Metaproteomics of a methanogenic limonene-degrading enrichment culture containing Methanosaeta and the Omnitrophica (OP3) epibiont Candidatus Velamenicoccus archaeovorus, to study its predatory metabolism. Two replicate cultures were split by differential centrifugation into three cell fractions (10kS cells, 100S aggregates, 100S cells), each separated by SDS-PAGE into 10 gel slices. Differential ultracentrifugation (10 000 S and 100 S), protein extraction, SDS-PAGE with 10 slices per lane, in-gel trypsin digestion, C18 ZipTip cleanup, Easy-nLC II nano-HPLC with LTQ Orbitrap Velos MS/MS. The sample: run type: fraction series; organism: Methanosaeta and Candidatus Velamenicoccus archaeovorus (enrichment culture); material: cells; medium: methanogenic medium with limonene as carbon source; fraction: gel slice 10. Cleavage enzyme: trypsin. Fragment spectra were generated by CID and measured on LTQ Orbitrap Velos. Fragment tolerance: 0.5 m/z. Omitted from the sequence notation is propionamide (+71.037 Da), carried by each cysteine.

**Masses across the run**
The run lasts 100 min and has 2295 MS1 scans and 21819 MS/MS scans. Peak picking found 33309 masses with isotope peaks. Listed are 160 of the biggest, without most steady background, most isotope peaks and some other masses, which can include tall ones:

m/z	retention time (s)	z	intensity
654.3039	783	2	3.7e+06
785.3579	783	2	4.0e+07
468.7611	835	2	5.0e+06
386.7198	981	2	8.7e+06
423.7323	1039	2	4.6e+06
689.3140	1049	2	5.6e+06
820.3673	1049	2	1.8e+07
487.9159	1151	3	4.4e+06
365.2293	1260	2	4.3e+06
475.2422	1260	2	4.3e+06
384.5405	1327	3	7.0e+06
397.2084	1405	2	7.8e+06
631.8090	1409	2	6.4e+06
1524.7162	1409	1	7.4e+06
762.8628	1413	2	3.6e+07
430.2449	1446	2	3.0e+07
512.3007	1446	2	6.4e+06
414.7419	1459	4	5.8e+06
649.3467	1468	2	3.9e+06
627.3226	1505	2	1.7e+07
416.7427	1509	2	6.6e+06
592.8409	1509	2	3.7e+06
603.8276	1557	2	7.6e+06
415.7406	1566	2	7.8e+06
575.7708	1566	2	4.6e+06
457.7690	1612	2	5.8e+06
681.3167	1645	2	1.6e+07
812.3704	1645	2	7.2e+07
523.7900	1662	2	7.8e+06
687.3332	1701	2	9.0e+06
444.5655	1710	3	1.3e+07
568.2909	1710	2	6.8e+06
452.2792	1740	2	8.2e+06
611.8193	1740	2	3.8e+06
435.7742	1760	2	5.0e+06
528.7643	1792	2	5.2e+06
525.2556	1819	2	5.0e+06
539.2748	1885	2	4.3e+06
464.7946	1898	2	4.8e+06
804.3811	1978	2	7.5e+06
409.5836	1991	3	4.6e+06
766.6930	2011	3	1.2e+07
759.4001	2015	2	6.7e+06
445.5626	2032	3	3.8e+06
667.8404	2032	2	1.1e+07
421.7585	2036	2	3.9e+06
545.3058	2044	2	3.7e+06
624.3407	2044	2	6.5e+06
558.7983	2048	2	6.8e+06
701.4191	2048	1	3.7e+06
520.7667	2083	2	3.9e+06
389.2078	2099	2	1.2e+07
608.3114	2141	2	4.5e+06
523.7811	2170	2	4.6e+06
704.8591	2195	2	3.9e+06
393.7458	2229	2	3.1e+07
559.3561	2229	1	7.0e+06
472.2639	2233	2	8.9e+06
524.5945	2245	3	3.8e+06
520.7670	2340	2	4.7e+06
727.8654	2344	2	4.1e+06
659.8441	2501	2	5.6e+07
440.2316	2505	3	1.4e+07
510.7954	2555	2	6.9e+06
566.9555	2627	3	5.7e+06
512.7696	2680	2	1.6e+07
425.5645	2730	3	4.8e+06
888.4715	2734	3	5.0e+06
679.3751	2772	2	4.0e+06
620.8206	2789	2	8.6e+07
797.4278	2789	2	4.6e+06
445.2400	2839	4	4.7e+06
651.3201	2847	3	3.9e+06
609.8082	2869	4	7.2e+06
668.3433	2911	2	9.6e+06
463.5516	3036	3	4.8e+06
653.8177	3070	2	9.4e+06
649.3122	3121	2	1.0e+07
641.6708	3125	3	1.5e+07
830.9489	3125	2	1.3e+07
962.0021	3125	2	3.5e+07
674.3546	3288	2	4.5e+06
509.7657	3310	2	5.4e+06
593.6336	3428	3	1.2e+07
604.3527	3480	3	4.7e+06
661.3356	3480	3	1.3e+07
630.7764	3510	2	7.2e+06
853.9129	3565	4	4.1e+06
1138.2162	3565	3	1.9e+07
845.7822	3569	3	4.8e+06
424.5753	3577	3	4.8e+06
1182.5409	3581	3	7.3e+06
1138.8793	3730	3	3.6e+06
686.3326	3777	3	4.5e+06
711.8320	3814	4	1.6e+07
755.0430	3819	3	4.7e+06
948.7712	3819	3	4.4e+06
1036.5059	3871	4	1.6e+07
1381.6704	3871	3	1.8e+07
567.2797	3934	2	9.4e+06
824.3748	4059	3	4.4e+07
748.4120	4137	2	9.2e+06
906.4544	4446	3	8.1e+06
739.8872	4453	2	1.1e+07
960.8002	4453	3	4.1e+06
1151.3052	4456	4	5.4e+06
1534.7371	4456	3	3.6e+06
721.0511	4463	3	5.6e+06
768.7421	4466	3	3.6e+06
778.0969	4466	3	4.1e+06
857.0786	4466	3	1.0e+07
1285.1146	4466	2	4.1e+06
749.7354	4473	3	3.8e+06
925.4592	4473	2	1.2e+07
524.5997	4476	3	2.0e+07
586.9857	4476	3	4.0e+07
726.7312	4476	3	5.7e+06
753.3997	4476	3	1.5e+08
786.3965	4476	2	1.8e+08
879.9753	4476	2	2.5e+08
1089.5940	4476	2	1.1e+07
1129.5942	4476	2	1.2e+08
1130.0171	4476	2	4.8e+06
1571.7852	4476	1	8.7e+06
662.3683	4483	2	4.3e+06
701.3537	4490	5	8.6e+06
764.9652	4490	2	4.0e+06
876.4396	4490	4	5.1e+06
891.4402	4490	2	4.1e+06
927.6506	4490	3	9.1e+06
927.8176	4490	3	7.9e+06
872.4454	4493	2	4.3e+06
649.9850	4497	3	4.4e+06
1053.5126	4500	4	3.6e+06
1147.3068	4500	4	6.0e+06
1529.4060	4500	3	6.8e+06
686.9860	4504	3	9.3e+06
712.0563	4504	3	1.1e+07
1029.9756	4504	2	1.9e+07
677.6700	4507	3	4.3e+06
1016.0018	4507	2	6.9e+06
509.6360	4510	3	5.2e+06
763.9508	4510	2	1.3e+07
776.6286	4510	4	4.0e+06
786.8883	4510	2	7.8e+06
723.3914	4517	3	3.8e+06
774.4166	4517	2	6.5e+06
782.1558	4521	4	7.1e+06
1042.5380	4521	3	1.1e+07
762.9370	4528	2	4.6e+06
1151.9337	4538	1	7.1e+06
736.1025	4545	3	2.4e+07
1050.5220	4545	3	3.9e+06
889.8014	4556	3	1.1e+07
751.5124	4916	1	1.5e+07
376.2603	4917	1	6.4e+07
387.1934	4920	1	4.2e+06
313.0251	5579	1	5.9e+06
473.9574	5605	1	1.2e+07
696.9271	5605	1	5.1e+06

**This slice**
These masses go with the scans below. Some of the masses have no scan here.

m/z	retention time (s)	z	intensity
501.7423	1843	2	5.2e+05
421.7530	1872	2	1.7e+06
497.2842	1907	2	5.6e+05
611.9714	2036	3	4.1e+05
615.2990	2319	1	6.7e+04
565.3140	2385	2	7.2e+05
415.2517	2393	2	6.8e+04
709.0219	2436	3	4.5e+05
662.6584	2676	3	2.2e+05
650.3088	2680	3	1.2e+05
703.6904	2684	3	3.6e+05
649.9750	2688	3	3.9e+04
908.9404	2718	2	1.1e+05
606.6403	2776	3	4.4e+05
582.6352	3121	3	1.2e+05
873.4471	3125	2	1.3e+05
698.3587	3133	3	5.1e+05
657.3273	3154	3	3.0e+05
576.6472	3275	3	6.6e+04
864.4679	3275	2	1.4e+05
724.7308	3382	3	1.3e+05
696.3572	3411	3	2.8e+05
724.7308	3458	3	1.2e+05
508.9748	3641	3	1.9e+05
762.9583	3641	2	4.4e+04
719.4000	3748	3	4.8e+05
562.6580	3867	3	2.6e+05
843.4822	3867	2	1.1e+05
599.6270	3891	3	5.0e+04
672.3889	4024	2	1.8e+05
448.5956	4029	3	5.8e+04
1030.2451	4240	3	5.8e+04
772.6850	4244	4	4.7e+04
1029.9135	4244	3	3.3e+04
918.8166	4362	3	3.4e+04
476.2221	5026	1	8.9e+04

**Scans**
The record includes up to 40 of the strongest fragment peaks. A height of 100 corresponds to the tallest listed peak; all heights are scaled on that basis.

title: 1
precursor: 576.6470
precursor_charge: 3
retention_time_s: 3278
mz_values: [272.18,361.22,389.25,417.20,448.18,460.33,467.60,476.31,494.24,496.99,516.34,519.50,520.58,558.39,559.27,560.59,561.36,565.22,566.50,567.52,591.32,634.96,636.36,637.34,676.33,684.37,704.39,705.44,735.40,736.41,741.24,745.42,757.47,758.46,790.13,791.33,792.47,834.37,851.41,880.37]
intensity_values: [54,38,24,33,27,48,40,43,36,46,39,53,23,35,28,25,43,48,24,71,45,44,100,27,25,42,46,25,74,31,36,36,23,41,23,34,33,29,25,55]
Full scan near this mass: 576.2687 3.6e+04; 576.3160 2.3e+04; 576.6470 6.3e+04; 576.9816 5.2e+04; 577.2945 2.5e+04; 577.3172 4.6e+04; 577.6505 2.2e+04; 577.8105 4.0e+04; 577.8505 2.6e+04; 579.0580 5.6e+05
Ions assigned:
  361.22 y(3) +SVR
  460.33 y(4) +V
  745.42 y(7) +GDL
  494.24 y(9)^2 +NQ
  758.46 y(14)^2
  741.24 b(7)
  634.96 b(12)^2
  684.37 b(13)^2 +V
  272.18 a(3)
Peptide: VISLNDVNQGDLVSVR
Reliability: 0.90
Next best: none

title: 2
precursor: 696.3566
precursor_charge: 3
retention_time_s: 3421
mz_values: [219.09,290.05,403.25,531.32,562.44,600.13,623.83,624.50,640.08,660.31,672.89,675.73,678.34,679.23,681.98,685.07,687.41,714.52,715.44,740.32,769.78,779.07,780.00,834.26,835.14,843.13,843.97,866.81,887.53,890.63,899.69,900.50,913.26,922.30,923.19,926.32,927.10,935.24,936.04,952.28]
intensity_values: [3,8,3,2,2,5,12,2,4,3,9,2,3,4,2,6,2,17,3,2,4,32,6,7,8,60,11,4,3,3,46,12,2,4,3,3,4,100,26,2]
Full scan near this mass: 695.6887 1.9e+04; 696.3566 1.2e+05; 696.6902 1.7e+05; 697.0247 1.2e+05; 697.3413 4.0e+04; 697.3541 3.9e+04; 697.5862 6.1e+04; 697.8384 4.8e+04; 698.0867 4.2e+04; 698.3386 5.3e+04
Ions assigned:
  714.52 y(12)^2
  779.07 y(13)^2 +E
  843.13 y(14)^2 +Q
  899.69 y(15)^2 +L
  935.24 y(16)^2 +A
  623.83 y(16)^3
  672.89 y(17)^3 +F
  219.09 b(2) +AF
  290.05 b(3) +A
  403.25 b(4) +L
  531.32 b(5) +Q
  660.31 b(6) +E
Peptide: AFALQEGEQVLWEGRPEK
Reliability: 0.90
Next best: none

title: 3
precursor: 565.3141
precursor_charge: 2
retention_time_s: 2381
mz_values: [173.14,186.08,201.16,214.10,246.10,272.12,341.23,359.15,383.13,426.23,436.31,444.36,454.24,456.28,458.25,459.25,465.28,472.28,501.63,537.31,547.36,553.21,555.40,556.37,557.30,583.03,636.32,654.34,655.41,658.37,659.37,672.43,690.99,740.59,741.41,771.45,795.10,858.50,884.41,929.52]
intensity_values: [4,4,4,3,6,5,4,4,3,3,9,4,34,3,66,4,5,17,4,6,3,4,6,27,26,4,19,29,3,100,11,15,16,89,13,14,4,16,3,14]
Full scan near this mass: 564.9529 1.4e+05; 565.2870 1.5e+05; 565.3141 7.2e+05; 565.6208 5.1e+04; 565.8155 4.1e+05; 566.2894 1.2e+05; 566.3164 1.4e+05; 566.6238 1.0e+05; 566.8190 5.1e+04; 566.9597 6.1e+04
Ions assigned:
  246.10 y(2) +AR
  458.25 y(4) +PD
  557.30 y(5) +V
  658.37 y(6) +T
  771.45 y(7) +I
  858.50 y(8) +S
  929.52 y(9) +A
  465.28 y(9)^2
  201.16 b(2) +SL
  272.12 b(3) +A
  359.15 b(4) +S
  472.28 b(5) +I
  672.43 b(7) +TV
  884.41 b(9) +PD
  456.28 y(9)-H2O^2
  341.23 b(4)-H2O
  454.24 b(5)-H2O
  555.40 b(6)-H2O
  654.34 b(7)-H2O
  173.14 a(2)
  444.36 a(5)
  556.37 precursor-H2O^2
  459.25 y(4) 13C
  659.37 y(6) 13C
Peptide: SLASITVPDAR
Reliability: 0.99
Next best: none

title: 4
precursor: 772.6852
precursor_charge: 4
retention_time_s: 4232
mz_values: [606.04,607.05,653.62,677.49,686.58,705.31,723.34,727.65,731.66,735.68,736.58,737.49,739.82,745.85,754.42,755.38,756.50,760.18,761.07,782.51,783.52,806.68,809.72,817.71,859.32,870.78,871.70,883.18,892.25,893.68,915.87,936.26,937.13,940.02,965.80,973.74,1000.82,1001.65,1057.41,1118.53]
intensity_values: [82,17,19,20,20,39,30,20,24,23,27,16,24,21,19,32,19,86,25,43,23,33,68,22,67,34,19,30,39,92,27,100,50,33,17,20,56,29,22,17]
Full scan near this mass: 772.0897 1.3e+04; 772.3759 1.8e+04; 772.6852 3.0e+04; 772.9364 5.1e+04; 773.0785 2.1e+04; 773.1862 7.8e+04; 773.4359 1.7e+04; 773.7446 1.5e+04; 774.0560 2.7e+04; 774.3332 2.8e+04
Ions assigned:
  782.51 y(8)
  653.62 y(13)^2
  731.66 y(14)^2 +R
  760.18 y(15)^2 +G
  809.72 y(16)^2 +V
  859.32 y(17)^2 +V
  915.87 y(18)^2 +L
  892.25 b(19)^2
  1118.53 b(23)^2
  883.18 b(19)-H2O^2
  783.52 y(8) 13C
Peptide: VATPALAAAAGSNYLVVGRPILEAPDPLAAAK
Reliability: 0.90
Next best: none

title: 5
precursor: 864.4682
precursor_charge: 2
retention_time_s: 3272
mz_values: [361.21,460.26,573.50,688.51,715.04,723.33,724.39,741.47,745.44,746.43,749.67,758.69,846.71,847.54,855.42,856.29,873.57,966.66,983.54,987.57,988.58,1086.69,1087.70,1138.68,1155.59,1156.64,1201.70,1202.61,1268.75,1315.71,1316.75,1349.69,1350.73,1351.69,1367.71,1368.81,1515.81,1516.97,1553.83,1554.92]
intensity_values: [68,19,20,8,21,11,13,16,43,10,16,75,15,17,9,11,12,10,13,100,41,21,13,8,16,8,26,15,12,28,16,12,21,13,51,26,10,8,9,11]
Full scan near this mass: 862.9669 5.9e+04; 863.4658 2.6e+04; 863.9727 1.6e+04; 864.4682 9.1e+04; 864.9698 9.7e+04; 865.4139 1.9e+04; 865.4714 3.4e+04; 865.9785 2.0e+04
Same neutral mass as scan 1, in a different charge state and at about the same time. The peaks in common include scan 1's b(7), y(3), y(4), y(7) and y(14)^2.
Ions assigned:
  361.21 y(3) +SVR
  460.26 y(4) +V
  573.50 y(5) +L
  688.51 y(6) +D
  745.44 y(7) +G
  873.57 y(8) +Q
  987.57 y(9) +N
  1086.69 y(10) +V
  1201.70 y(11) +D
  1315.71 y(12) +N
  715.04 y(13)^2 +L
  1515.81 y(14) +S
  758.69 y(14)^2
  741.47 b(7)
  983.54 b(9) +NQ
  1155.59 b(11) +GD
  1268.75 b(12) +L
  1367.71 b(13) +V
  1553.83 b(15) +SV
  749.67 y(14)-H2O^2
  723.33 b(7)-H2O
  724.39 b(7)-NH3
  1349.69 b(13)-H2O
  1350.73 b(13)-NH3
  746.43 y(7) 13C
  988.58 y(9) 13C
  1087.70 y(10) 13C
  1156.64 b(11) 13C
  1202.61 y(11) 13C
  1316.75 y(12) 13C
  1351.69 b(13)-NH3 13C
  1368.81 b(13) 13C
  1516.97 y(14) 13C
Peptide: VISLNDVNQGDLVSVR
Reliability: 0.99
Next best: none

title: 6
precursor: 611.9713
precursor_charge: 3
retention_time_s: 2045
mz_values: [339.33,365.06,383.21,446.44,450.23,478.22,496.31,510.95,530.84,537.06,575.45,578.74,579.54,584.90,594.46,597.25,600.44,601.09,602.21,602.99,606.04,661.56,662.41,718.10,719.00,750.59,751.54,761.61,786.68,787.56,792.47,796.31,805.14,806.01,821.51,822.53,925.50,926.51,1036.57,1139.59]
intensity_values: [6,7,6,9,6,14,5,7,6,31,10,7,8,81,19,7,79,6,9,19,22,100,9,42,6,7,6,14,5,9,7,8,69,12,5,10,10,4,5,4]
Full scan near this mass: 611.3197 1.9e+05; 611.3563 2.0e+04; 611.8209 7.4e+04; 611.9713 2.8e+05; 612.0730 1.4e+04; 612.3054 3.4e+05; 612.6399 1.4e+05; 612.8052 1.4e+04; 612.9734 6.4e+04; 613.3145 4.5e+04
Ions assigned:
  450.23 y(3) +M(+15.99)KR
  339.33 y(5)^2 +NI
  792.47 y(6) +D
  446.44 y(7)^2 +V
  510.95 y(8)^2 +E
  575.45 y(9)^2 +E
  661.56 y(11)^2 +TA
  718.10 y(12)^2 +L
  761.61 y(13)^2 +S
  805.14 y(14)^2 +S
  537.06 y(14)^3
  579.54 b(11)^2
  383.21 b(4)-NH3
  496.31 b(5)-NH3
  597.25 b(6)-NH3
  925.50 b(9)-H2O
  1139.59 b(11)-H2O
  821.51 b(15)-H2O^2
  602.21 y(10)-H2O^2 or y(10)-NH3^2
  606.04 precursor-H2O^3
  926.51 b(9)-H2O 13C
Peptide: QPSSLTAEEVDNIM(+15.99)KR
Reliability: 0.99
Next best: none

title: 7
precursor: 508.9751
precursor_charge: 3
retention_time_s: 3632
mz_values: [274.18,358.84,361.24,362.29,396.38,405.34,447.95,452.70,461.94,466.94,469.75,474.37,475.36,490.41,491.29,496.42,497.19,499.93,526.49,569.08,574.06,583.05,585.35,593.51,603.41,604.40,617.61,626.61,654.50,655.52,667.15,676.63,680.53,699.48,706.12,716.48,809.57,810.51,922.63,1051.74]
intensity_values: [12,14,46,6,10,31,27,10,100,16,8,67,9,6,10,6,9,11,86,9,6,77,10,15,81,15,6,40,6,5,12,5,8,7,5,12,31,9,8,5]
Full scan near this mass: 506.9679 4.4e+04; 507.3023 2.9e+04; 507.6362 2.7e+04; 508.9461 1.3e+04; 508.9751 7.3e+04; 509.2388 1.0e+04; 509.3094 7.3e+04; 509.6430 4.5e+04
Ions assigned:
  274.18 y(2) +VR
  361.24 y(3) +S
  474.37 y(4) +L
  603.41 y(5) +E
  716.48 y(6) +L
  358.84 y(6)^2
  466.94 y(8)^2 +SE
  593.51 b(5)
  680.53 b(6) +S
  809.57 b(7) +E
  405.34 b(7)^2
  922.63 b(8) +L
  461.94 b(8)^2
  1051.74 b(9) +E
  526.49 b(9)^2
  583.05 b(10)^2 +L
  626.61 b(11)^2 +S
  585.35 y(5)-H2O
  699.48 y(6)-NH3
  396.38 b(7)-H2O^2
  574.06 b(10)-H2O^2
  617.61 b(11)-H2O^2
  667.15 b(12)-H2O^2
  362.29 y(3) 13C
  475.36 y(4) 13C
  604.40 y(5) 13C
  810.51 b(7) 13C
Peptide: LRLPISELELSVR
Reliability: 0.99
Next best: none

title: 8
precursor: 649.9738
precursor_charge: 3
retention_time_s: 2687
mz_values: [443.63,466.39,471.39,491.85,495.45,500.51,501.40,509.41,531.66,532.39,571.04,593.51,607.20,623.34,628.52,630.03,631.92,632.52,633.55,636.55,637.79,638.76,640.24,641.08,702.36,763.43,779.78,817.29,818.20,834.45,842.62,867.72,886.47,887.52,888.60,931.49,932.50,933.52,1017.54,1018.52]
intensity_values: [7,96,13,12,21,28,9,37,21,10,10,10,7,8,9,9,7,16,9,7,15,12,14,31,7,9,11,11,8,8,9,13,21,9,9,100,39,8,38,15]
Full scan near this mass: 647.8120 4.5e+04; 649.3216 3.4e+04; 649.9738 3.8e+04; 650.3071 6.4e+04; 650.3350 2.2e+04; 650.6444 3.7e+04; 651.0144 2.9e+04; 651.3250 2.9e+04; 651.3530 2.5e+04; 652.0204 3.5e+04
Ions assigned:
  763.43 y(7)
  834.45 y(8) +A
  931.49 y(9) +P
  466.39 y(9)^2
  531.66 y(10)^2 +M
  631.92 y(12)^2 +SL
  886.47 b(7)
  1017.54 b(8) +M
  509.41 b(8)^2
  593.51 b(10)^2 +PA
  500.51 b(8)-H2O^2
  887.52 b(7) 13C
  932.50 y(9) 13C
  1018.52 b(8) 13C
Peptide: WQKNESLMPADPAMMAK
Reliability: 0.90
Next best: none

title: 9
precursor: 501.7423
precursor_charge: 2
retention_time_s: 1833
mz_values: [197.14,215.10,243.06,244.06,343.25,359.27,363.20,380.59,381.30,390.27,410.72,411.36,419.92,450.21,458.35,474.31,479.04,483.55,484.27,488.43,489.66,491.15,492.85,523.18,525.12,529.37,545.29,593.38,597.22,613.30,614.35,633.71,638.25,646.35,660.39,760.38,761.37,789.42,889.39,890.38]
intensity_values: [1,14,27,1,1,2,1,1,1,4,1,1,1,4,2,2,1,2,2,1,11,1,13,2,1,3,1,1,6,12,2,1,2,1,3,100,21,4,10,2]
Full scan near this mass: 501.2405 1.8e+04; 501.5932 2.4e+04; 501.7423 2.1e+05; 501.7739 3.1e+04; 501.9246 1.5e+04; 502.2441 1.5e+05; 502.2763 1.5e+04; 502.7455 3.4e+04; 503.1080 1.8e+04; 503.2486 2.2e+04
Ions assigned:
  363.20 y(3) +SEK
  450.21 y(4) +S
  613.30 y(5) +Y
  760.38 y(6) +F
  889.39 y(7) +E
  243.06 b(2) +IE
  390.27 b(3) +F
  215.10 a(2)
  492.85 precursor-H2O^2
  614.35 y(5) 13C
  761.37 y(6) 13C
  890.38 y(7) 13C
Peptide: IEFYSSEK
Reliability: 0.99
Next best: none

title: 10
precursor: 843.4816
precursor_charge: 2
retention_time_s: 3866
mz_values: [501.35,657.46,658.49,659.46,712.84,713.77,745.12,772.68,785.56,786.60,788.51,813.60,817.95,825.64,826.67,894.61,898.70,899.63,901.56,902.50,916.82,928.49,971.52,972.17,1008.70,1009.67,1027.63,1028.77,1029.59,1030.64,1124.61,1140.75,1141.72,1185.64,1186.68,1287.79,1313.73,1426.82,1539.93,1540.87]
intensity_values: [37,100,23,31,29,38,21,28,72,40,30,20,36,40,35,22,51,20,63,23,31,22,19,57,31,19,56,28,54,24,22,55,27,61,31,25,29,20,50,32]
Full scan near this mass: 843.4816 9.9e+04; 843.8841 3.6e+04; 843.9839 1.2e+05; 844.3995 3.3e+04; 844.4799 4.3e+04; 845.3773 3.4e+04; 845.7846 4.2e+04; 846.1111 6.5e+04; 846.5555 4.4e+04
Ions assigned:
  501.35 y(4)
  657.46 y(6) +GV
  785.56 y(7) +Q
  898.70 y(8) +I
  1027.63 y(9) +E
  1140.75 y(10) +L
  1287.79 y(11) +F
  772.68 y(13)^2 +QQ
  659.46 b(6)
  788.51 b(7) +E
  901.56 b(8) +I
  1029.59 b(9) +Q
  1185.64 b(11) +GV
  1313.73 b(12) +Q
  1426.82 b(13) +L
  1539.93 b(14) +L
  658.49 y(6) 13C
  786.60 y(7) 13C
  899.63 y(8) 13C
  902.50 b(8) 13C
  1028.77 y(9) 13C
  1030.64 b(9) 13C
  1141.72 y(10) 13C
  1186.68 b(11) 13C
  1540.87 b(14) 13C
Peptide: AAQQFLEIQGVQLLK
Reliability: 0.99
Next best: none

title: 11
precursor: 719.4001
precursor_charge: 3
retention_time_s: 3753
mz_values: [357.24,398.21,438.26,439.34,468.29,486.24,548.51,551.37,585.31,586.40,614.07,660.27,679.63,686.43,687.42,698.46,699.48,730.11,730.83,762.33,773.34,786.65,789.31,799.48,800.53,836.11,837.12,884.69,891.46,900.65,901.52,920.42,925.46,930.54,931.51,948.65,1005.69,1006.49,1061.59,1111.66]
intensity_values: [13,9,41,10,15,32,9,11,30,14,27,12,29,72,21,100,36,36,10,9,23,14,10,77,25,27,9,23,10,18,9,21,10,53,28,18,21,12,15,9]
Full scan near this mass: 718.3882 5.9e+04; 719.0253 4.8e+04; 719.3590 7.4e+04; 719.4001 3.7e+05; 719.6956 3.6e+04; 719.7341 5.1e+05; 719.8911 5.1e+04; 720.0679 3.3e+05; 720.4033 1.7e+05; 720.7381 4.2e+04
Ions assigned:
  357.24 y(3) +PIK
  486.24 y(4) +E
  585.31 y(5) +V
  686.43 y(6) +T
  799.48 y(7) +I
  930.54 y(8) +M
  1061.59 y(9) +M
  730.11 y(13)^2
  884.69 y(16)^2 +PVI
  948.65 y(17)^2 +K
  698.46 b(6)
  398.21 b(7)^2 +P
  548.51 b(10)^2 +GDQ
  614.07 b(11)^2 +M
  679.63 b(12)^2 +M
  900.65 b(16)^2
  1005.69 b(18)^2 +PI
  891.46 b(16)-H2O^2
  468.29 b(4)-H2O or y(4)-H2O
  786.65 y(14)^2 or b(14)^2
  836.11 y(15)^2 or b(15)^2
  586.40 y(5) 13C
  687.42 y(6) 13C
  699.48 b(6) 13C
  800.53 y(7) 13C
  931.51 y(8) 13C
Peptide: FLKPVIPGDQMMITVEPIK
Reliability: 0.99
Next best: none

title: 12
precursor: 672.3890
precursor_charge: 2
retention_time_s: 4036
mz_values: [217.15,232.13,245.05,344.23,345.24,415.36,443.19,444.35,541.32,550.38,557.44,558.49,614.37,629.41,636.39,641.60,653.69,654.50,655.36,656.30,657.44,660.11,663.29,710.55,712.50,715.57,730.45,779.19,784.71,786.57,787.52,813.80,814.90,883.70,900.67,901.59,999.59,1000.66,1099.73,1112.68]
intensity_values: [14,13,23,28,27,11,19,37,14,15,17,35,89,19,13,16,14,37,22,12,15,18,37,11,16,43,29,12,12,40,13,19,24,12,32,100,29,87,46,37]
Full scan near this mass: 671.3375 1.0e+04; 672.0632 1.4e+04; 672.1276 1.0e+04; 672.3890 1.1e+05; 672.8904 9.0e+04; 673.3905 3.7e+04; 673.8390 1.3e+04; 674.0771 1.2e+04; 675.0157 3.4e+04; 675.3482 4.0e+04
Ions assigned:
  232.13 y(2) +GR
  345.24 y(3) +L
  444.35 y(4) +V
  557.44 y(5) +L
  614.37 y(6) +G
  715.57 y(7) +T
  786.57 y(8) +A
  901.59 y(9) +D
  1000.66 y(10) +V
  1099.73 y(11) +V
  550.38 y(11)^2
  245.05 b(2) +ML
  344.23 b(3) +V
  443.19 b(4) +V
  558.49 b(5) +D
  629.41 b(6) +A
  730.45 b(7) +T
  900.67 b(9) +GL
  999.59 b(10) +V
  1112.68 b(11) +L
  712.50 b(7)-H2O
  217.15 a(2)
  415.36 a(4)
  541.32 b(5)-NH3 or y(11)-H2O^2
  663.29 precursor-H2O^2
Peptide: MLVVDATGLVLGR
Reliability: 0.99
Next best: none

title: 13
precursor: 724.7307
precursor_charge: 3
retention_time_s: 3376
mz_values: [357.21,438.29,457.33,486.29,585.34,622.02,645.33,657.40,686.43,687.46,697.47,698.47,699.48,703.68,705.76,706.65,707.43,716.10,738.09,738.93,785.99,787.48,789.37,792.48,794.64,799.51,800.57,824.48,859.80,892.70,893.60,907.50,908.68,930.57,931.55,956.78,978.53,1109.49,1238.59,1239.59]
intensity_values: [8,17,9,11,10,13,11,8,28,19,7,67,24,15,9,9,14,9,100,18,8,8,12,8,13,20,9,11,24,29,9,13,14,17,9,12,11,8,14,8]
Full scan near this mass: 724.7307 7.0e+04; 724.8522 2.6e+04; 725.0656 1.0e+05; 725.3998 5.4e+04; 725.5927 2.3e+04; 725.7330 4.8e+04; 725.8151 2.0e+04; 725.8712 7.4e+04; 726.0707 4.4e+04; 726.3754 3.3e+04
Compared with scan 11, this peptide measures about 15.99 Da heavier. The peaks in common include scan 11's b(6), y(3), y(6), y(7) and y(8). Moved by the same mass, divided by the ion's charge: that scan's b(11)^2 to 622.02, b(16)^2 to 908.68, y(13)^2 to 738.09, y(16)^2 to 892.70.
Ions assigned:
  357.21 y(3) +PIK
  686.43 y(6) +TVE
  799.51 y(7) +I
  930.57 y(8) +M
  738.09 y(13)^2
  892.70 y(16)^2 +PVI
  698.47 b(6)
  622.02 b(11)^2
  908.68 b(16)^2
  486.29 y(4) or b(4)
  585.34 y(5) or b(5)
  794.64 y(14)^2 or b(14)^2
  956.78 y(17)^2 or b(17)^2
  699.48 b(6) 13C
  800.57 y(7) 13C
  931.55 y(8) 13C
Peptide: FLKPVIPGDQM(+15.99)MITVEPIK
Reliability: 0.95
Next best: none

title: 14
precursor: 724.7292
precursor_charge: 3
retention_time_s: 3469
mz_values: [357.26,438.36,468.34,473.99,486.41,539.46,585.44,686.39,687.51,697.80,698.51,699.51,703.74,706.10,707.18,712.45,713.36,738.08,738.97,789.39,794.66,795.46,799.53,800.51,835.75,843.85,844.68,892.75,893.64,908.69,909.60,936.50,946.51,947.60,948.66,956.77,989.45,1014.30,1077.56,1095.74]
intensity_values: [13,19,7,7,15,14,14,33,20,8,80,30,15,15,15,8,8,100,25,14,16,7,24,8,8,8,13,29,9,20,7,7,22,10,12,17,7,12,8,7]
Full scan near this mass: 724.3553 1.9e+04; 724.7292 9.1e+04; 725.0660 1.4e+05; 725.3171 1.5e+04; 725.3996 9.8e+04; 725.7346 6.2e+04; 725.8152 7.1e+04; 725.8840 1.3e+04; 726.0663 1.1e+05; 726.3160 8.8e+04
Same precursor as scan 13, but 2 min later. A modification may sit on another residue here, which would move the fragments between the two sites. The peaks in common include that scan's b(6), b(16)^2, y(3), y(6), y(7), y(13)^2 and y(16)^2.
Ions assigned:
  357.26 y(3) +PIK
  686.39 y(6) +TVE
  799.53 y(7) +I
  946.51 y(8) +M(+15.99)
  473.99 y(8)^2
  1077.56 y(9) +M
  738.08 y(13)^2
  892.75 y(16)^2 +PVI
  956.77 y(17)^2 +K
  698.51 b(6)
  1095.74 b(10)
  908.69 b(16)^2
  486.41 y(4) or b(4)
  539.46 y(9)^2 or b(10)-H2O^2
  585.44 y(5) or b(5)
  794.66 b(14)^2 or y(14)^2
  843.85 y(15)^2 or b(15)^2
  699.51 b(6) 13C
  800.51 y(7) 13C
  947.60 y(8) 13C
Peptide: FLKPVIPGDQMM(+15.99)ITVEPIK
Reliability: 0.95
Next best: FLKPVIPGDQM(+15.99)MITVEPIK, probability 0.05
The site of the modification is ambiguous.

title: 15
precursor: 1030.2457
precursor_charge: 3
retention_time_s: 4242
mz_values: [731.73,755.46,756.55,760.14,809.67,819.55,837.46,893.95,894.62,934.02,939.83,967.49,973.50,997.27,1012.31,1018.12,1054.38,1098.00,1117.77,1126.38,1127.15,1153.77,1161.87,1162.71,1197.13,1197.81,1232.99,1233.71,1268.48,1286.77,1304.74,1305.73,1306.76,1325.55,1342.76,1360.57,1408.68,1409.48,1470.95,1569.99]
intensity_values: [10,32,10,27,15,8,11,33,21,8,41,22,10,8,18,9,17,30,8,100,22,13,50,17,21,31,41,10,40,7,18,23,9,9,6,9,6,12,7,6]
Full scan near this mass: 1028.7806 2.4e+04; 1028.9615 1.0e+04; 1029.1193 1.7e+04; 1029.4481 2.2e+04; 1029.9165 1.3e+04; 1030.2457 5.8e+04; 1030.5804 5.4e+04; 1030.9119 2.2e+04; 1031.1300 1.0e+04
Ions assigned:
  1305.73 y(13)
  731.73 y(14)^2 +R
  760.14 y(15)^2 +G
  809.67 y(16)^2 +V
  1054.38 y(20)^2
  1098.00 y(21)^2 +S
  1126.38 y(22)^2 +G
  1161.87 y(23)^2 +A
  1197.13 y(24)^2 +A
  1232.99 y(25)^2 +A
  1268.48 y(26)^2 +A
  1360.57 y(28)^2 +AL
  1408.68 y(29)^2 +P
  939.83 y(29)^3
  973.50 y(30)^3 +T
  837.46 b(10)
  894.62 b(11) +G
  1470.95 b(16)
  1569.99 b(17) +V
  1153.77 b(24)^2
  819.55 b(10)-H2O
  997.27 y(19)^2 or b(21)^2
  1306.76 y(13) 13C
Peptide: VATPALAAAAGSNYLVVGRPILEAPDPLAAAK via the M+1 peak
Reliability: 0.98
Next best: none

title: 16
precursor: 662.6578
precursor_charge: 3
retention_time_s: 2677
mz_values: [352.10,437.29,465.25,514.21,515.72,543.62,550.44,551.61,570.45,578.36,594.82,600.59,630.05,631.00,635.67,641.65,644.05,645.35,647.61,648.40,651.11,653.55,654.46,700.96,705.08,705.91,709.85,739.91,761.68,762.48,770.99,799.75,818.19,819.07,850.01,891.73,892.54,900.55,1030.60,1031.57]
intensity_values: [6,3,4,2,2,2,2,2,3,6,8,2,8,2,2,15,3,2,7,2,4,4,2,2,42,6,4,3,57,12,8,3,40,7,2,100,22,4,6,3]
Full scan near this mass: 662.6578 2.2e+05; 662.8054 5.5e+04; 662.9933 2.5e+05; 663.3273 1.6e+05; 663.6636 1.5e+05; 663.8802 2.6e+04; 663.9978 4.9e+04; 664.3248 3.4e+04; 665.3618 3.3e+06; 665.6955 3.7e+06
Ions assigned:
  647.61 y(11)^2
  705.08 y(12)^2 +D
  761.68 y(13)^2 +I
  818.19 y(14)^2 +L
  891.73 y(15)^2 +F
  352.10 b(3) +GM(+15.99)F
  465.25 b(4) +L
  578.36 b(5) +I
Peptide: GM(+15.99)FLIDNQEAIKNEYGK
Reliability: 0.90
Next best: none

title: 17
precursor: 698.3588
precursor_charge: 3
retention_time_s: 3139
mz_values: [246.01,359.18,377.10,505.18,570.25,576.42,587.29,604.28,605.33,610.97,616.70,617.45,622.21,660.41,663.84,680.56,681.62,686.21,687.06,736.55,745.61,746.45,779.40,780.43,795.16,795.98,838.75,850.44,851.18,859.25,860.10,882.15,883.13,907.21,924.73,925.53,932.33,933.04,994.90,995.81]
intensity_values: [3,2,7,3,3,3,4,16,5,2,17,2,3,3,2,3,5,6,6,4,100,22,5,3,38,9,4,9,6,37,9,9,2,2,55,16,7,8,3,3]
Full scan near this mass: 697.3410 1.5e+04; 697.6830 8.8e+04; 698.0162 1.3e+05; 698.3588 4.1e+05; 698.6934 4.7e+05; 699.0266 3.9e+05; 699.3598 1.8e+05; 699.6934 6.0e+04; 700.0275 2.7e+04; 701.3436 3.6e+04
Ions assigned:
  779.40 y(7)
  745.61 y(14)^2
  795.16 y(15)^2 +V
  859.25 y(16)^2 +Q
  924.73 y(17)^2 +M
  616.70 y(17)^3
  246.01 b(2) +NM
  377.10 b(3) +M
  505.18 b(4) +Q
  604.28 b(5) +V
  882.15 b(16)^2
  359.18 b(3)-H2O
  587.29 b(5)-NH3
  850.44 y(16)-NH3^2 or y(16)-H2O^2
  605.33 b(5) 13C
Peptide: NMMQVPLQGTTIPHDVVGR
Reliability: 0.90
Next best: none

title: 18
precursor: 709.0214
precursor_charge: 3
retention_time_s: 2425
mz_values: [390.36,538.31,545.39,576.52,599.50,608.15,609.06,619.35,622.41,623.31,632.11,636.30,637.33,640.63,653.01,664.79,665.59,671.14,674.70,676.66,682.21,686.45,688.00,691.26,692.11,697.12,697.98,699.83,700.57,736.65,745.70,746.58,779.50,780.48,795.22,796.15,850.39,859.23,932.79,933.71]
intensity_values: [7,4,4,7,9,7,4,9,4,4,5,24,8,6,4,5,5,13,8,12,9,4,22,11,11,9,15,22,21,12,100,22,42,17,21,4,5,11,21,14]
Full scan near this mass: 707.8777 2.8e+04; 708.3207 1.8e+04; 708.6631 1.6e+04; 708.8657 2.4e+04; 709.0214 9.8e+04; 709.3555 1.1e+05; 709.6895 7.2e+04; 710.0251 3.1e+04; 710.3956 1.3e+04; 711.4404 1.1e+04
Relative to scan 17, this peptide measures about 31.99 Da heavier. Recurring here: scan 17's y(7), y(14)^2, y(15)^2 and y(16)^2. Moved by the same mass: scan 17's b(5) to 636.30.
Ions assigned:
  545.39 y(5)
  682.21 y(6) +H
  779.50 y(7) +P
  390.36 y(7)^2
  576.52 y(11)^2
  640.63 y(12)^2 +Q
  697.12 y(13)^2 +L
  745.70 y(14)^2 +P
  795.22 y(15)^2 +V
  859.23 y(16)^2 +Q
  932.79 y(17)^2 +M(+15.99)
  671.14 y(18)^3 +M(+15.99)
  636.30 b(5)
  688.00 y(13)-H2O^2
  736.65 y(14)-H2O^2
  619.35 b(5)-NH3
  637.33 b(5) 13C
  780.48 y(7) 13C
Peptide: NM(+15.99)M(+15.99)QVPLQGTTIPHDVVGR
Reliability: 0.99
Next best: none

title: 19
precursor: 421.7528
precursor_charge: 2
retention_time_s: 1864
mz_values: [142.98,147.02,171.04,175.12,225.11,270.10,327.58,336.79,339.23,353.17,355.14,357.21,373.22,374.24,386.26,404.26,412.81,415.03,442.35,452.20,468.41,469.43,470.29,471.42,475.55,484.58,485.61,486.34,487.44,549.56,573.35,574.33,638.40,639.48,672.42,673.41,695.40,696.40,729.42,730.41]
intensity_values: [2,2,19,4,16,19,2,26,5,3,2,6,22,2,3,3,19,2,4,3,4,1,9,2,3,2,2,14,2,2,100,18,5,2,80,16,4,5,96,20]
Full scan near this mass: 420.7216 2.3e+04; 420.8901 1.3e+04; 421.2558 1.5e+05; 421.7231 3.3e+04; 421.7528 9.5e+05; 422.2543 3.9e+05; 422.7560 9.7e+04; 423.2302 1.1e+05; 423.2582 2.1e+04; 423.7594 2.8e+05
Ions assigned:
  373.22 y(3) +PEK
  486.34 y(4) +L
  573.35 y(5) +S
  672.42 y(6) +V
  336.79 y(6)^2
  729.42 y(7) +G
  171.04 b(2) +IG
  270.10 b(3) +V
  357.21 b(4) +S
  470.29 b(5) +L
  696.40 b(7) +PE
  468.41 y(4)-H2O
  339.23 b(4)-H2O
  452.20 b(5)-H2O
  142.98 a(2)
  442.35 a(5)
  412.81 precursor-H2O^2
  374.24 y(3) 13C
  469.43 y(4)-H2O 13C
  471.42 b(5) 13C
  487.44 y(4) 13C
  574.33 y(5) 13C
  673.41 y(6) 13C
  730.41 y(7) 13C
Peptide: IGVSLPEK
Reliability: 0.99
Next best: none

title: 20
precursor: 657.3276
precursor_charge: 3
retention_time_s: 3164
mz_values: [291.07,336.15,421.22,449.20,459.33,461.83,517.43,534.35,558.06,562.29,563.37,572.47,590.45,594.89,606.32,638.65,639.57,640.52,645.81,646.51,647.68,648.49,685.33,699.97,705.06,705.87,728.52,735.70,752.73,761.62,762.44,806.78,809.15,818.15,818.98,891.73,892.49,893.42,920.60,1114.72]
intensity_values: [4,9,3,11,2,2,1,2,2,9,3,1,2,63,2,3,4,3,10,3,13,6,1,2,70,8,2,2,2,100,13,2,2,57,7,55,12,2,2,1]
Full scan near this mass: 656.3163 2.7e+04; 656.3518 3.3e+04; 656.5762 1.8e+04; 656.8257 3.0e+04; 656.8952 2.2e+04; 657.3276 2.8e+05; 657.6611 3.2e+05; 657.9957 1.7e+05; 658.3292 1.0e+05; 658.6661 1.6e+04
Relative to scan 16, this peptide measures about 15.99 Da lighter. Shared peaks include that scan's y(11)^2, y(12)^2, y(13)^2, y(14)^2 and y(15)^2. Shifted by that mass: that scan's b(3) to 336.15, b(4) to 449.20, b(5) to 562.29.
Ions assigned:
  647.68 y(11)^2
  705.06 y(12)^2 +D
  761.62 y(13)^2 +I
  818.15 y(14)^2 +L
  891.73 y(15)^2 +F
  594.89 y(15)^3
  336.15 b(3) +GMF
  449.20 b(4) +L
  562.29 b(5) +I
  421.22 a(4)
  534.35 a(5)
  563.37 b(5) 13C
Peptide: GMFLIDNQEAIKNEYGK
Reliability: 0.90
Next best: none

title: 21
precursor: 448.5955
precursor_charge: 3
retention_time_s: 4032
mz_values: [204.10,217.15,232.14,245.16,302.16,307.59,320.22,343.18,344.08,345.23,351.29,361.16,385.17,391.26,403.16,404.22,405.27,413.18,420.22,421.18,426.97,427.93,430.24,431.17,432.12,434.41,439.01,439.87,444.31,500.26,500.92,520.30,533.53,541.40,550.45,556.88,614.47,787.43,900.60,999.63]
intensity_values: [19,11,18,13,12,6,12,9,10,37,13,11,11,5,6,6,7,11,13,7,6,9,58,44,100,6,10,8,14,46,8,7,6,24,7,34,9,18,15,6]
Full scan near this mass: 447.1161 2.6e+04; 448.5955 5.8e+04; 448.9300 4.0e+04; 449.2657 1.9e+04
The same neutral mass as scan 12, in a different charge state and at about the same time. The peaks in common include that scan's b(3), b(9), b(10), y(2), y(3), y(4), y(6) and y(11)^2.
Ions assigned:
  232.14 y(2) +GR
  345.23 y(3) +L
  444.31 y(4) +V
  614.47 y(6) +GL
  307.59 y(6)^2
  500.92 y(10)^2
  550.45 y(11)^2 +V
  245.16 b(2) +ML
  344.08 b(3) +V
  787.43 b(8)
  900.60 b(9) +L
  999.63 b(10) +V
  500.26 b(10)^2
  556.88 b(11)^2 +L
  541.40 y(11)-H2O^2
  217.15 a(2)
Peptide: MLVVDATGLVLGR
Reliability: 0.99
Next best: none

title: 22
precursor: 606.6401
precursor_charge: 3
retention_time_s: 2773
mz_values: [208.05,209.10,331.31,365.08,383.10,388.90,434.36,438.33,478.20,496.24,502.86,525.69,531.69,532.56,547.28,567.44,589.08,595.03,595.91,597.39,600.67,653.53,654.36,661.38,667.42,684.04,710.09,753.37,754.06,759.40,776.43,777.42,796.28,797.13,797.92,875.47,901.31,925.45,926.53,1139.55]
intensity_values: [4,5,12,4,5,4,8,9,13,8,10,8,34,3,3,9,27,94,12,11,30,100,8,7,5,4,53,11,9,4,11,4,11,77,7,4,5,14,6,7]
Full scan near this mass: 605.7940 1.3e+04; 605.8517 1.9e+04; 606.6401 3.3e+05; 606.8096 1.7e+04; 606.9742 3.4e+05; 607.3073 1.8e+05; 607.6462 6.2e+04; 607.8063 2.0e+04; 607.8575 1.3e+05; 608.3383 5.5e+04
Relative to scan 6, this peptide measures about 15.99 Da lighter. Shifted by that mass, divided by the ion's charge: that scan's y(3) to 434.36, y(5)^2 to 331.31, y(6) to 776.43, y(7)^2 to 438.33, y(9)^2 to 567.44.
Ions assigned:
  434.36 y(3) +MKR
  547.28 y(4) +I
  661.38 y(5) +N
  331.31 y(5)^2
  776.43 y(6) +D
  388.90 y(6)^2
  875.47 y(7) +V
  438.33 y(7)^2
  567.44 y(9)^2 +EE
  653.53 y(11)^2 +TA
  710.09 y(12)^2 +L
  753.37 y(13)^2 +S
  797.13 y(14)^2 +S
  531.69 y(14)^3
  759.40 y(6)-NH3
  208.05 b(2)-H2O
  209.10 b(2)-NH3
  383.10 b(4)-NH3
  496.24 b(5)-NH3
  597.39 b(6)-NH3
  667.42 b(7)-H2O
  925.45 b(9)-H2O
  1139.55 b(11)-H2O
  684.04 b(13)-H2O^2
  502.86 y(8)^2 or y(13)^3
  600.67 precursor-H2O^3
  777.42 y(6) 13C
  926.53 b(9)-H2O 13C
Peptide: QPSSLTAEEVDNIMKR
Reliability: 0.99
Next best: none

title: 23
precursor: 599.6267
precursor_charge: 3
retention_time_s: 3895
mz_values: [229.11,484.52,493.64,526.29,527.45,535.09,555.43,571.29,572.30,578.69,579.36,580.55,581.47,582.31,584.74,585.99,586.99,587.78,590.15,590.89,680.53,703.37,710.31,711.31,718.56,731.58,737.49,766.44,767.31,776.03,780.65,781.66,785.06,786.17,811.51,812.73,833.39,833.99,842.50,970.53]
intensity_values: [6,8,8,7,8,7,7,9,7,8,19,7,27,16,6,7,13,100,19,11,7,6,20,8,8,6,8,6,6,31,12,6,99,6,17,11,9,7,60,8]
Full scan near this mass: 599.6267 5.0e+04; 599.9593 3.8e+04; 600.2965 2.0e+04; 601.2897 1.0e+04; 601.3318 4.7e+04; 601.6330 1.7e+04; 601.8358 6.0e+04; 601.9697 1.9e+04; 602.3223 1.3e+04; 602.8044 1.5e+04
Ions assigned:
  579.36 y(4)
  710.31 y(5) +M
  811.51 y(6) +T
  785.06 y(13)^2
  842.50 y(14)^2 +D
  229.11 b(2) +ID
  493.64 b(9)^2
  833.39 y(14)-H2O^2
  776.03 y(13)-H2O^2 or b(13)^2
  580.55 y(4) 13C
  711.31 y(5) 13C
Peptide: IDYAHVDATTMWFVK
Reliability: 0.99
Next best: none

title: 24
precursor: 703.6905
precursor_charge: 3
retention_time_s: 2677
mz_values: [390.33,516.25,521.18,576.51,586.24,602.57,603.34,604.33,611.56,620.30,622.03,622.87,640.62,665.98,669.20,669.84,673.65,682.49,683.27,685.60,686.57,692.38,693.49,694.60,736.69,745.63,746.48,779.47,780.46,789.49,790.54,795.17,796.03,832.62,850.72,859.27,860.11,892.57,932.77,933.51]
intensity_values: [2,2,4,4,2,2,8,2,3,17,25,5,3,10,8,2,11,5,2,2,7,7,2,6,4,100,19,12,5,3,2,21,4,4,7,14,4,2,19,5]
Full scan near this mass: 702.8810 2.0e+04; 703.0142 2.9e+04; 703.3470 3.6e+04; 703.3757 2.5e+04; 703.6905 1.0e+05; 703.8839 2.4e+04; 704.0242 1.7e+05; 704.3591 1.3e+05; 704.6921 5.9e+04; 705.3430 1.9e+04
Against scan 18, the neutral mass is about 15.99 Da lighter. The peaks in common include that scan's y(6), y(7), y(11)^2, y(12)^2, y(14)^2, y(15)^2, y(16)^2 and y(17)^2. Shifted by that mass: scan 18's b(5) to 620.30.
Ions assigned:
  682.49 y(6)
  779.47 y(7) +P
  892.57 y(8) +I
  576.51 y(11)^2 +GTT
  640.62 y(12)^2 +Q
  745.63 y(14)^2 +PL
  795.17 y(15)^2 +V
  859.27 y(16)^2 +Q
  932.77 y(17)^2 +M(+15.99)
  622.03 y(17)^3
  521.18 b(4)
  620.30 b(5) +V
  603.34 b(5)-NH3
  665.98 b(12)^2 or y(18)^3
  604.33 b(5)-NH3 13C
  780.46 y(7) 13C
Peptide: NMM(+15.99)QVPLQGTTIPHDVVGR
Reliability: 0.80
Next best: NM(+15.99)MQVPLQGTTIPHDVVGR, probability 0.15
The site of the modification is ambiguous.

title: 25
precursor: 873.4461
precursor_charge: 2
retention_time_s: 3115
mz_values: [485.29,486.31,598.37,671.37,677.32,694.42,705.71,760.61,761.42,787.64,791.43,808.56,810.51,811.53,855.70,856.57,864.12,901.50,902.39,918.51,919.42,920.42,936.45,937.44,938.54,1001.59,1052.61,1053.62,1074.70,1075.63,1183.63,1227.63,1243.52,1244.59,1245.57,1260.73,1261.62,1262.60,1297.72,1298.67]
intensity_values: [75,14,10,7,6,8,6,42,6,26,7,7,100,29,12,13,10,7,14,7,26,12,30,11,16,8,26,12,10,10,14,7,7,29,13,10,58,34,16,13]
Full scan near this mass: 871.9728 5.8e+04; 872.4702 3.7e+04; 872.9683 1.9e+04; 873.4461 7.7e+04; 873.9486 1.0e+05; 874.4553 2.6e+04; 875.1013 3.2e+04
Ions assigned:
  485.29 y(5)
  598.37 y(6) +I
  810.51 y(8) +PD
  938.54 y(9) +Q
  1052.61 y(10) +N
  1183.63 y(11) +M
  1297.72 y(12) +N
  787.64 y(14)^2 +YL
  694.42 b(6)
  808.56 b(7) +N
  936.45 b(8) +Q
  1261.62 b(11) +PDI
  677.32 b(6)-NH3
  791.43 b(7)-NH3
  918.51 b(8)-H2O
  919.42 b(8)-NH3
  1243.52 b(11)-H2O
  1244.59 b(11)-NH3
  486.31 y(5) 13C
  811.53 y(8) 13C
  920.42 b(8)-NH3 13C
  937.44 b(8) 13C
  1053.62 y(10) 13C
  1245.57 b(11)-NH3 13C
  1262.60 b(11) 13C
  1298.67 y(12) 13C
Peptide: TAYLNMNQPDIPAGLK
Reliability: 0.99
Next best: none

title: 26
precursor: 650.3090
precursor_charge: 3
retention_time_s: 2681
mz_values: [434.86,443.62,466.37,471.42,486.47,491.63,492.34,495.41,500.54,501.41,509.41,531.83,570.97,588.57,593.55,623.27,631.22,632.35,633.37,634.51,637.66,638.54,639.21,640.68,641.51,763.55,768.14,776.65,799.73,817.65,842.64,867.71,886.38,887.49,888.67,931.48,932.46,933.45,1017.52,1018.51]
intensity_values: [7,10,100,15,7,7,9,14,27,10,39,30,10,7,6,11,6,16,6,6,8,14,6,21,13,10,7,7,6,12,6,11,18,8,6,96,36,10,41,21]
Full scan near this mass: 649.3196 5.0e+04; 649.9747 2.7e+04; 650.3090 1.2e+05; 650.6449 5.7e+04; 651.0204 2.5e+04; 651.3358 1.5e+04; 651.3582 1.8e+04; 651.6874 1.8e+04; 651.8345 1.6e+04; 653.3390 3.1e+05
Ions assigned:
  763.55 y(7)
  931.48 y(9) +PA
  466.37 y(9)^2
  531.83 y(10)^2 +M
  588.57 y(11)^2 +L
  817.65 y(15)^2
  886.38 b(7)
  1017.52 b(8) +M
  509.41 b(8)^2
  593.55 b(10)^2 +PA
  500.54 b(8)-H2O^2
  887.49 b(7) 13C
  932.46 y(9) 13C
  1018.51 b(8) 13C
Peptide: WQKNESLMPADPAMMAK via the M+1 peak
Reliability: 0.85
Next best: none

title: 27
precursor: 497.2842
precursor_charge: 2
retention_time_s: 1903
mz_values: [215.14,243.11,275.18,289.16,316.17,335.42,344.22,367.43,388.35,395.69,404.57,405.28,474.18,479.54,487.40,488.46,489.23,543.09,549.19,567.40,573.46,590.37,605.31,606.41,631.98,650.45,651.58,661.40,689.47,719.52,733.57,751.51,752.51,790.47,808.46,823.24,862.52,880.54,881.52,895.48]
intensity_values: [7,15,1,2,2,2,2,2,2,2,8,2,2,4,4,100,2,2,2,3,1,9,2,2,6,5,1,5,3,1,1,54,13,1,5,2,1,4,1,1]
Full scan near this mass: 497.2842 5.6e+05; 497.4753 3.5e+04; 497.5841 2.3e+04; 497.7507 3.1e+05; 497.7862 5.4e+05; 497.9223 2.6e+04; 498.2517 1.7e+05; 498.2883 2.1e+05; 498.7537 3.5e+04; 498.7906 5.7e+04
Ions assigned:
  275.18 y(3) +AGK
  388.35 y(4) +I
  487.40 y(5) +V
  650.45 y(6) +Y
  751.51 y(7) +T
  880.54 y(8) +E
  243.11 b(2) +IE
  344.22 b(3) +T
  790.47 b(7)
  215.14 a(2)
  488.46 precursor-H2O^2
  651.58 y(6) 13C
  752.51 y(7) 13C
  881.52 y(8) 13C
Peptide: IETYVIAGK
Reliability: 0.99
Next best: none

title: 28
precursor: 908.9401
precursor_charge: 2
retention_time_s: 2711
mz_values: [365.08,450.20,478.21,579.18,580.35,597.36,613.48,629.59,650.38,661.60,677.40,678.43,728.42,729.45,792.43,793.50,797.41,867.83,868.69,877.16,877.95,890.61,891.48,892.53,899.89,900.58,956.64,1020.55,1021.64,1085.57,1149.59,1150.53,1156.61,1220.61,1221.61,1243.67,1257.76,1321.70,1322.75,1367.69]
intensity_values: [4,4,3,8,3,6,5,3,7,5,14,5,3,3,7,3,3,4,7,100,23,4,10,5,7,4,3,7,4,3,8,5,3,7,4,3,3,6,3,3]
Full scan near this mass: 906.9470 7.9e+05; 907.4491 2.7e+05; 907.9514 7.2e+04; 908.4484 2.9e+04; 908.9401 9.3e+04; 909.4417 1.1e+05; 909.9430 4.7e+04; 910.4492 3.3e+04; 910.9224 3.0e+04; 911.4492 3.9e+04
Relative to scan 6, this peptide measures about 17.03 Da lighter. Shared peaks include scan 6's y(3), y(6) and y(11)^2.
Ions assigned:
  450.20 y(3) +M(+15.99)KR
  677.40 y(5) +NI
  792.43 y(6) +D
  891.48 y(7) +V
  1020.55 y(8) +E
  1149.59 y(9) +E
  1220.61 y(10) +A
  1321.70 y(11) +T
  661.60 y(11)^2
  597.36 b(6)
  797.41 b(8) +AE
  1367.69 b(13)
  365.08 b(4)-H2O
  478.21 b(5)-H2O
  650.38 b(7)-H2O
  678.43 y(5) 13C
  793.50 y(6) 13C
  892.53 y(7) 13C
  1021.64 y(8) 13C
  1150.53 y(9) 13C
  1221.61 y(10) 13C
  1322.75 y(11) 13C
Peptide: (-17.03)-QPSSLTAEEVDNIM(+15.99)KR
Reliability: 0.99
Next best: none

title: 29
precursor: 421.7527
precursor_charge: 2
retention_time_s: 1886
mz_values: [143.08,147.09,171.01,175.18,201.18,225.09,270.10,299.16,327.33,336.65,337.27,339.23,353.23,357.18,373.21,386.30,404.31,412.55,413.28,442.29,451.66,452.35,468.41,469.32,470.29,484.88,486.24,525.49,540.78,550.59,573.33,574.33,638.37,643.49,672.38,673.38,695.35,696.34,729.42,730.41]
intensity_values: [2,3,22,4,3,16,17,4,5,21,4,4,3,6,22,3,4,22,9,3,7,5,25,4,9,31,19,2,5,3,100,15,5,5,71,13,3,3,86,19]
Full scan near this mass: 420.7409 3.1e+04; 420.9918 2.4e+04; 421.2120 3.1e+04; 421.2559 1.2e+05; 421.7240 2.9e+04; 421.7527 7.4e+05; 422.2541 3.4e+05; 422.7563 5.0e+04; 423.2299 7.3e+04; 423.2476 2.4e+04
Same precursor as scan 19 and at about the same time. The peaks in common include that scan's b(5), b(7), y(3), y(4), y(5), y(6), y(6)^2 and y(7).
Ions assigned:
  147.09 y(1) +K
  373.21 y(3) +PE
  486.24 y(4) +L
  573.33 y(5) +S
  672.38 y(6) +V
  336.65 y(6)^2
  729.42 y(7) +G
  171.01 b(2) +IG
  270.10 b(3) +V
  357.18 b(4) +S
  470.29 b(5) +L
  696.34 b(7) +PE
  339.23 b(4)-H2O
  452.35 b(5)-H2O
  143.08 a(2)
  442.29 a(5)
  412.55 precursor-H2O^2
  574.33 y(5) 13C
  673.38 y(6) 13C
  730.41 y(7) 13C
Peptide: IGVSLPEK
Reliability: 0.99
Next best: none

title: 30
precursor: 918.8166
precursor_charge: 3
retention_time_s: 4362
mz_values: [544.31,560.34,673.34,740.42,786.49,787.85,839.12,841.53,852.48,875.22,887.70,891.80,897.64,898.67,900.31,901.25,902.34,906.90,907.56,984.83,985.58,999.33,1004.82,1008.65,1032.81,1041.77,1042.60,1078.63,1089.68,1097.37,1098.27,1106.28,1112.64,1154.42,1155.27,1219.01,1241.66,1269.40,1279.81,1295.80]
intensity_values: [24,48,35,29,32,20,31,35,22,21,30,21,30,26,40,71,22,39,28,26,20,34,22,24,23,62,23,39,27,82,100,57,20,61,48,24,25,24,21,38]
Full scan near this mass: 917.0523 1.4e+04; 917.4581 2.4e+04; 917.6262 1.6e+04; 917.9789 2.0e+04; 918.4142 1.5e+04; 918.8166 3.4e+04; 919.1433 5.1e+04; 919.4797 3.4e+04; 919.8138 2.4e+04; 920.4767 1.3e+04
Ions assigned:
  560.34 y(5)
  673.34 y(6) +L
  786.49 y(7) +I
  1078.63 y(9) +YE
  1279.81 y(11) +NS
  1106.28 y(20)^2
  544.31 b(6)
  740.42 b(8) +PV
  841.53 b(9) +T
  1112.64 b(12) +GTI
  1241.66 b(13) +E
  839.12 b(17)^2
  984.83 b(19)^2 +YE
  1041.77 b(20)^2 +I
  1098.27 b(21)^2 +L
  1154.42 b(22)^2 +L
  1269.40 b(24)^2 +QT
  1295.80 b(25)-H2O^2
Peptide: LTSGGQPVTGTIESFNSYEILLQTAK
Reliability: 0.90
Next best: none

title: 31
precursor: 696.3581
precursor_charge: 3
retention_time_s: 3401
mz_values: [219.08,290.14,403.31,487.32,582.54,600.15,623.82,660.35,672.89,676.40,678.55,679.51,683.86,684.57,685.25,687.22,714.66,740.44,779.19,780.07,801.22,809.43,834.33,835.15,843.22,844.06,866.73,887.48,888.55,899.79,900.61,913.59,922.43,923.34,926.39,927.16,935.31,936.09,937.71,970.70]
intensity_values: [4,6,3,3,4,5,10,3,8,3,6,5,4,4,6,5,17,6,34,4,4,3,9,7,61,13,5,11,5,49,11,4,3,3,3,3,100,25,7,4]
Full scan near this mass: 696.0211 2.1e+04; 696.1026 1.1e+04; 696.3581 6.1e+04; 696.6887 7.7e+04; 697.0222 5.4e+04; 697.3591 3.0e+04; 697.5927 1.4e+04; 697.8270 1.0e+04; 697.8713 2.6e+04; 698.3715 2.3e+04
The same precursor as scan 2 and at about the same time. Recurring here: scan 2's b(4), b(6), y(12)^2, y(13)^2, y(14)^2, y(15)^2, y(16)^2 and y(16)^3.
Ions assigned:
  714.66 y(12)^2
  779.19 y(13)^2 +E
  843.22 y(14)^2 +Q
  899.79 y(15)^2 +L
  935.31 y(16)^2 +A
  623.82 y(16)^3
  219.08 b(2) +AF
  290.14 b(3) +A
  403.31 b(4) +L
  660.35 b(6) +QE
  834.33 y(14)-H2O^2 or y(14)-NH3^2
Peptide: AFALQEGEQVLWEGRPEK
Reliability: 0.90
Next best: none

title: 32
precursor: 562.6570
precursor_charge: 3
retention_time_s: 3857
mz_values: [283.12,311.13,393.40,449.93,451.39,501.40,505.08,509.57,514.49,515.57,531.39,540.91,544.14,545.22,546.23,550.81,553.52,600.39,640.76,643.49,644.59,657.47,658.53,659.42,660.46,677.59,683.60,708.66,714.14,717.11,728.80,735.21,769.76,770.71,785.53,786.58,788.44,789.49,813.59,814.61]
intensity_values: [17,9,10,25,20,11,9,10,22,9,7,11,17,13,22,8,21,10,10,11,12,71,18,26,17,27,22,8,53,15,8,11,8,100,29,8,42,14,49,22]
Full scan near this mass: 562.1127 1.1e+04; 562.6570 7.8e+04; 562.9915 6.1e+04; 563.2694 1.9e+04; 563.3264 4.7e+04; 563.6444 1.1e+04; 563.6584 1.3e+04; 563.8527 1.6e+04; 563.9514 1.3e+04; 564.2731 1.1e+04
The same neutral mass as scan 10, in a different charge state and at about the same time. Recurring here: scan 10's b(6), b(7), y(4), y(6) and y(7).
Ions assigned:
  501.40 y(4)
  600.39 y(5) +V
  657.47 y(6) +G
  785.53 y(7) +Q
  393.40 y(7)^2
  449.93 y(8)^2 +I
  514.49 y(9)^2 +E
  644.59 y(11)^2 +FL
  708.66 y(12)^2 +Q
  546.23 b(5)
  659.42 b(6) +L
  788.44 b(7) +E
  451.39 b(8)^2 +I
  714.14 b(13)^2
  770.71 b(14)^2 +L
  658.53 y(6) 13C
  786.58 y(7) 13C
  789.49 b(7) 13C
Peptide: AAQQFLEIQGVQLLK
Reliability: 0.99
Next best: none

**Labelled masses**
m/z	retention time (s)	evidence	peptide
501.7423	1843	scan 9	IEFYSSEK
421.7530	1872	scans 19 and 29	IGVSLPEK
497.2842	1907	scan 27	IETYVIAGK
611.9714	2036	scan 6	QPSSLTAEEVDNIM(+15.99)KR
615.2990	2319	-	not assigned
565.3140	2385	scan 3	SLASITVPDAR
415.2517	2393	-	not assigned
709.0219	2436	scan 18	NM(+15.99)M(+15.99)QVPLQGTTIPHDVVGR
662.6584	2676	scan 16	GM(+15.99)FLIDNQEAIKNEYGK
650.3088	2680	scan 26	WQKNESLMPADPAMMAK via the M+1 peak
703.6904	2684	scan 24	NMM(+15.99)QVPLQGTTIPHDVVGR (site uncertain)
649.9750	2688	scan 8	WQKNESLMPADPAMMAK
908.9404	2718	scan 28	(-17.03)-QPSSLTAEEVDNIM(+15.99)KR
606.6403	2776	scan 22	QPSSLTAEEVDNIMKR
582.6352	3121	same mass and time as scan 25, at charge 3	TAYLNMNQPDIPAGLK
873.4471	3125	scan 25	TAYLNMNQPDIPAGLK
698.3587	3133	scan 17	NMMQVPLQGTTIPHDVVGR
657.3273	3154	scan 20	GMFLIDNQEAIKNEYGK
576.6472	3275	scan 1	VISLNDVNQGDLVSVR
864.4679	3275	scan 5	VISLNDVNQGDLVSVR
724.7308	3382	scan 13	FLKPVIPGDQM(+15.99)MITVEPIK
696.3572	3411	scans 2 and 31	AFALQEGEQVLWEGRPEK
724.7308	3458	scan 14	FLKPVIPGDQMM(+15.99)ITVEPIK (site uncertain)
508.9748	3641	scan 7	LRLPISELELSVR
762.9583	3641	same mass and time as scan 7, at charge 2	LRLPISELELSVR
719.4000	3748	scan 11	FLKPVIPGDQMMITVEPIK
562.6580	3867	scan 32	AAQQFLEIQGVQLLK
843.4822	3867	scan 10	AAQQFLEIQGVQLLK
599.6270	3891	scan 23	IDYAHVDATTMWFVK
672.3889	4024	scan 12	MLVVDATGLVLGR
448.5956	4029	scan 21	MLVVDATGLVLGR
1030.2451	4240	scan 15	VATPALAAAAGSNYLVVGRPILEAPDPLAAAK via the M+1 peak
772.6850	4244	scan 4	VATPALAAAAGSNYLVVGRPILEAPDPLAAAK
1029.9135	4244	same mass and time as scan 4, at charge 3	VATPALAAAAGSNYLVVGRPILEAPDPLAAAK
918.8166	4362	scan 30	LTSGGQPVTGTIESFNSYEILLQTAK
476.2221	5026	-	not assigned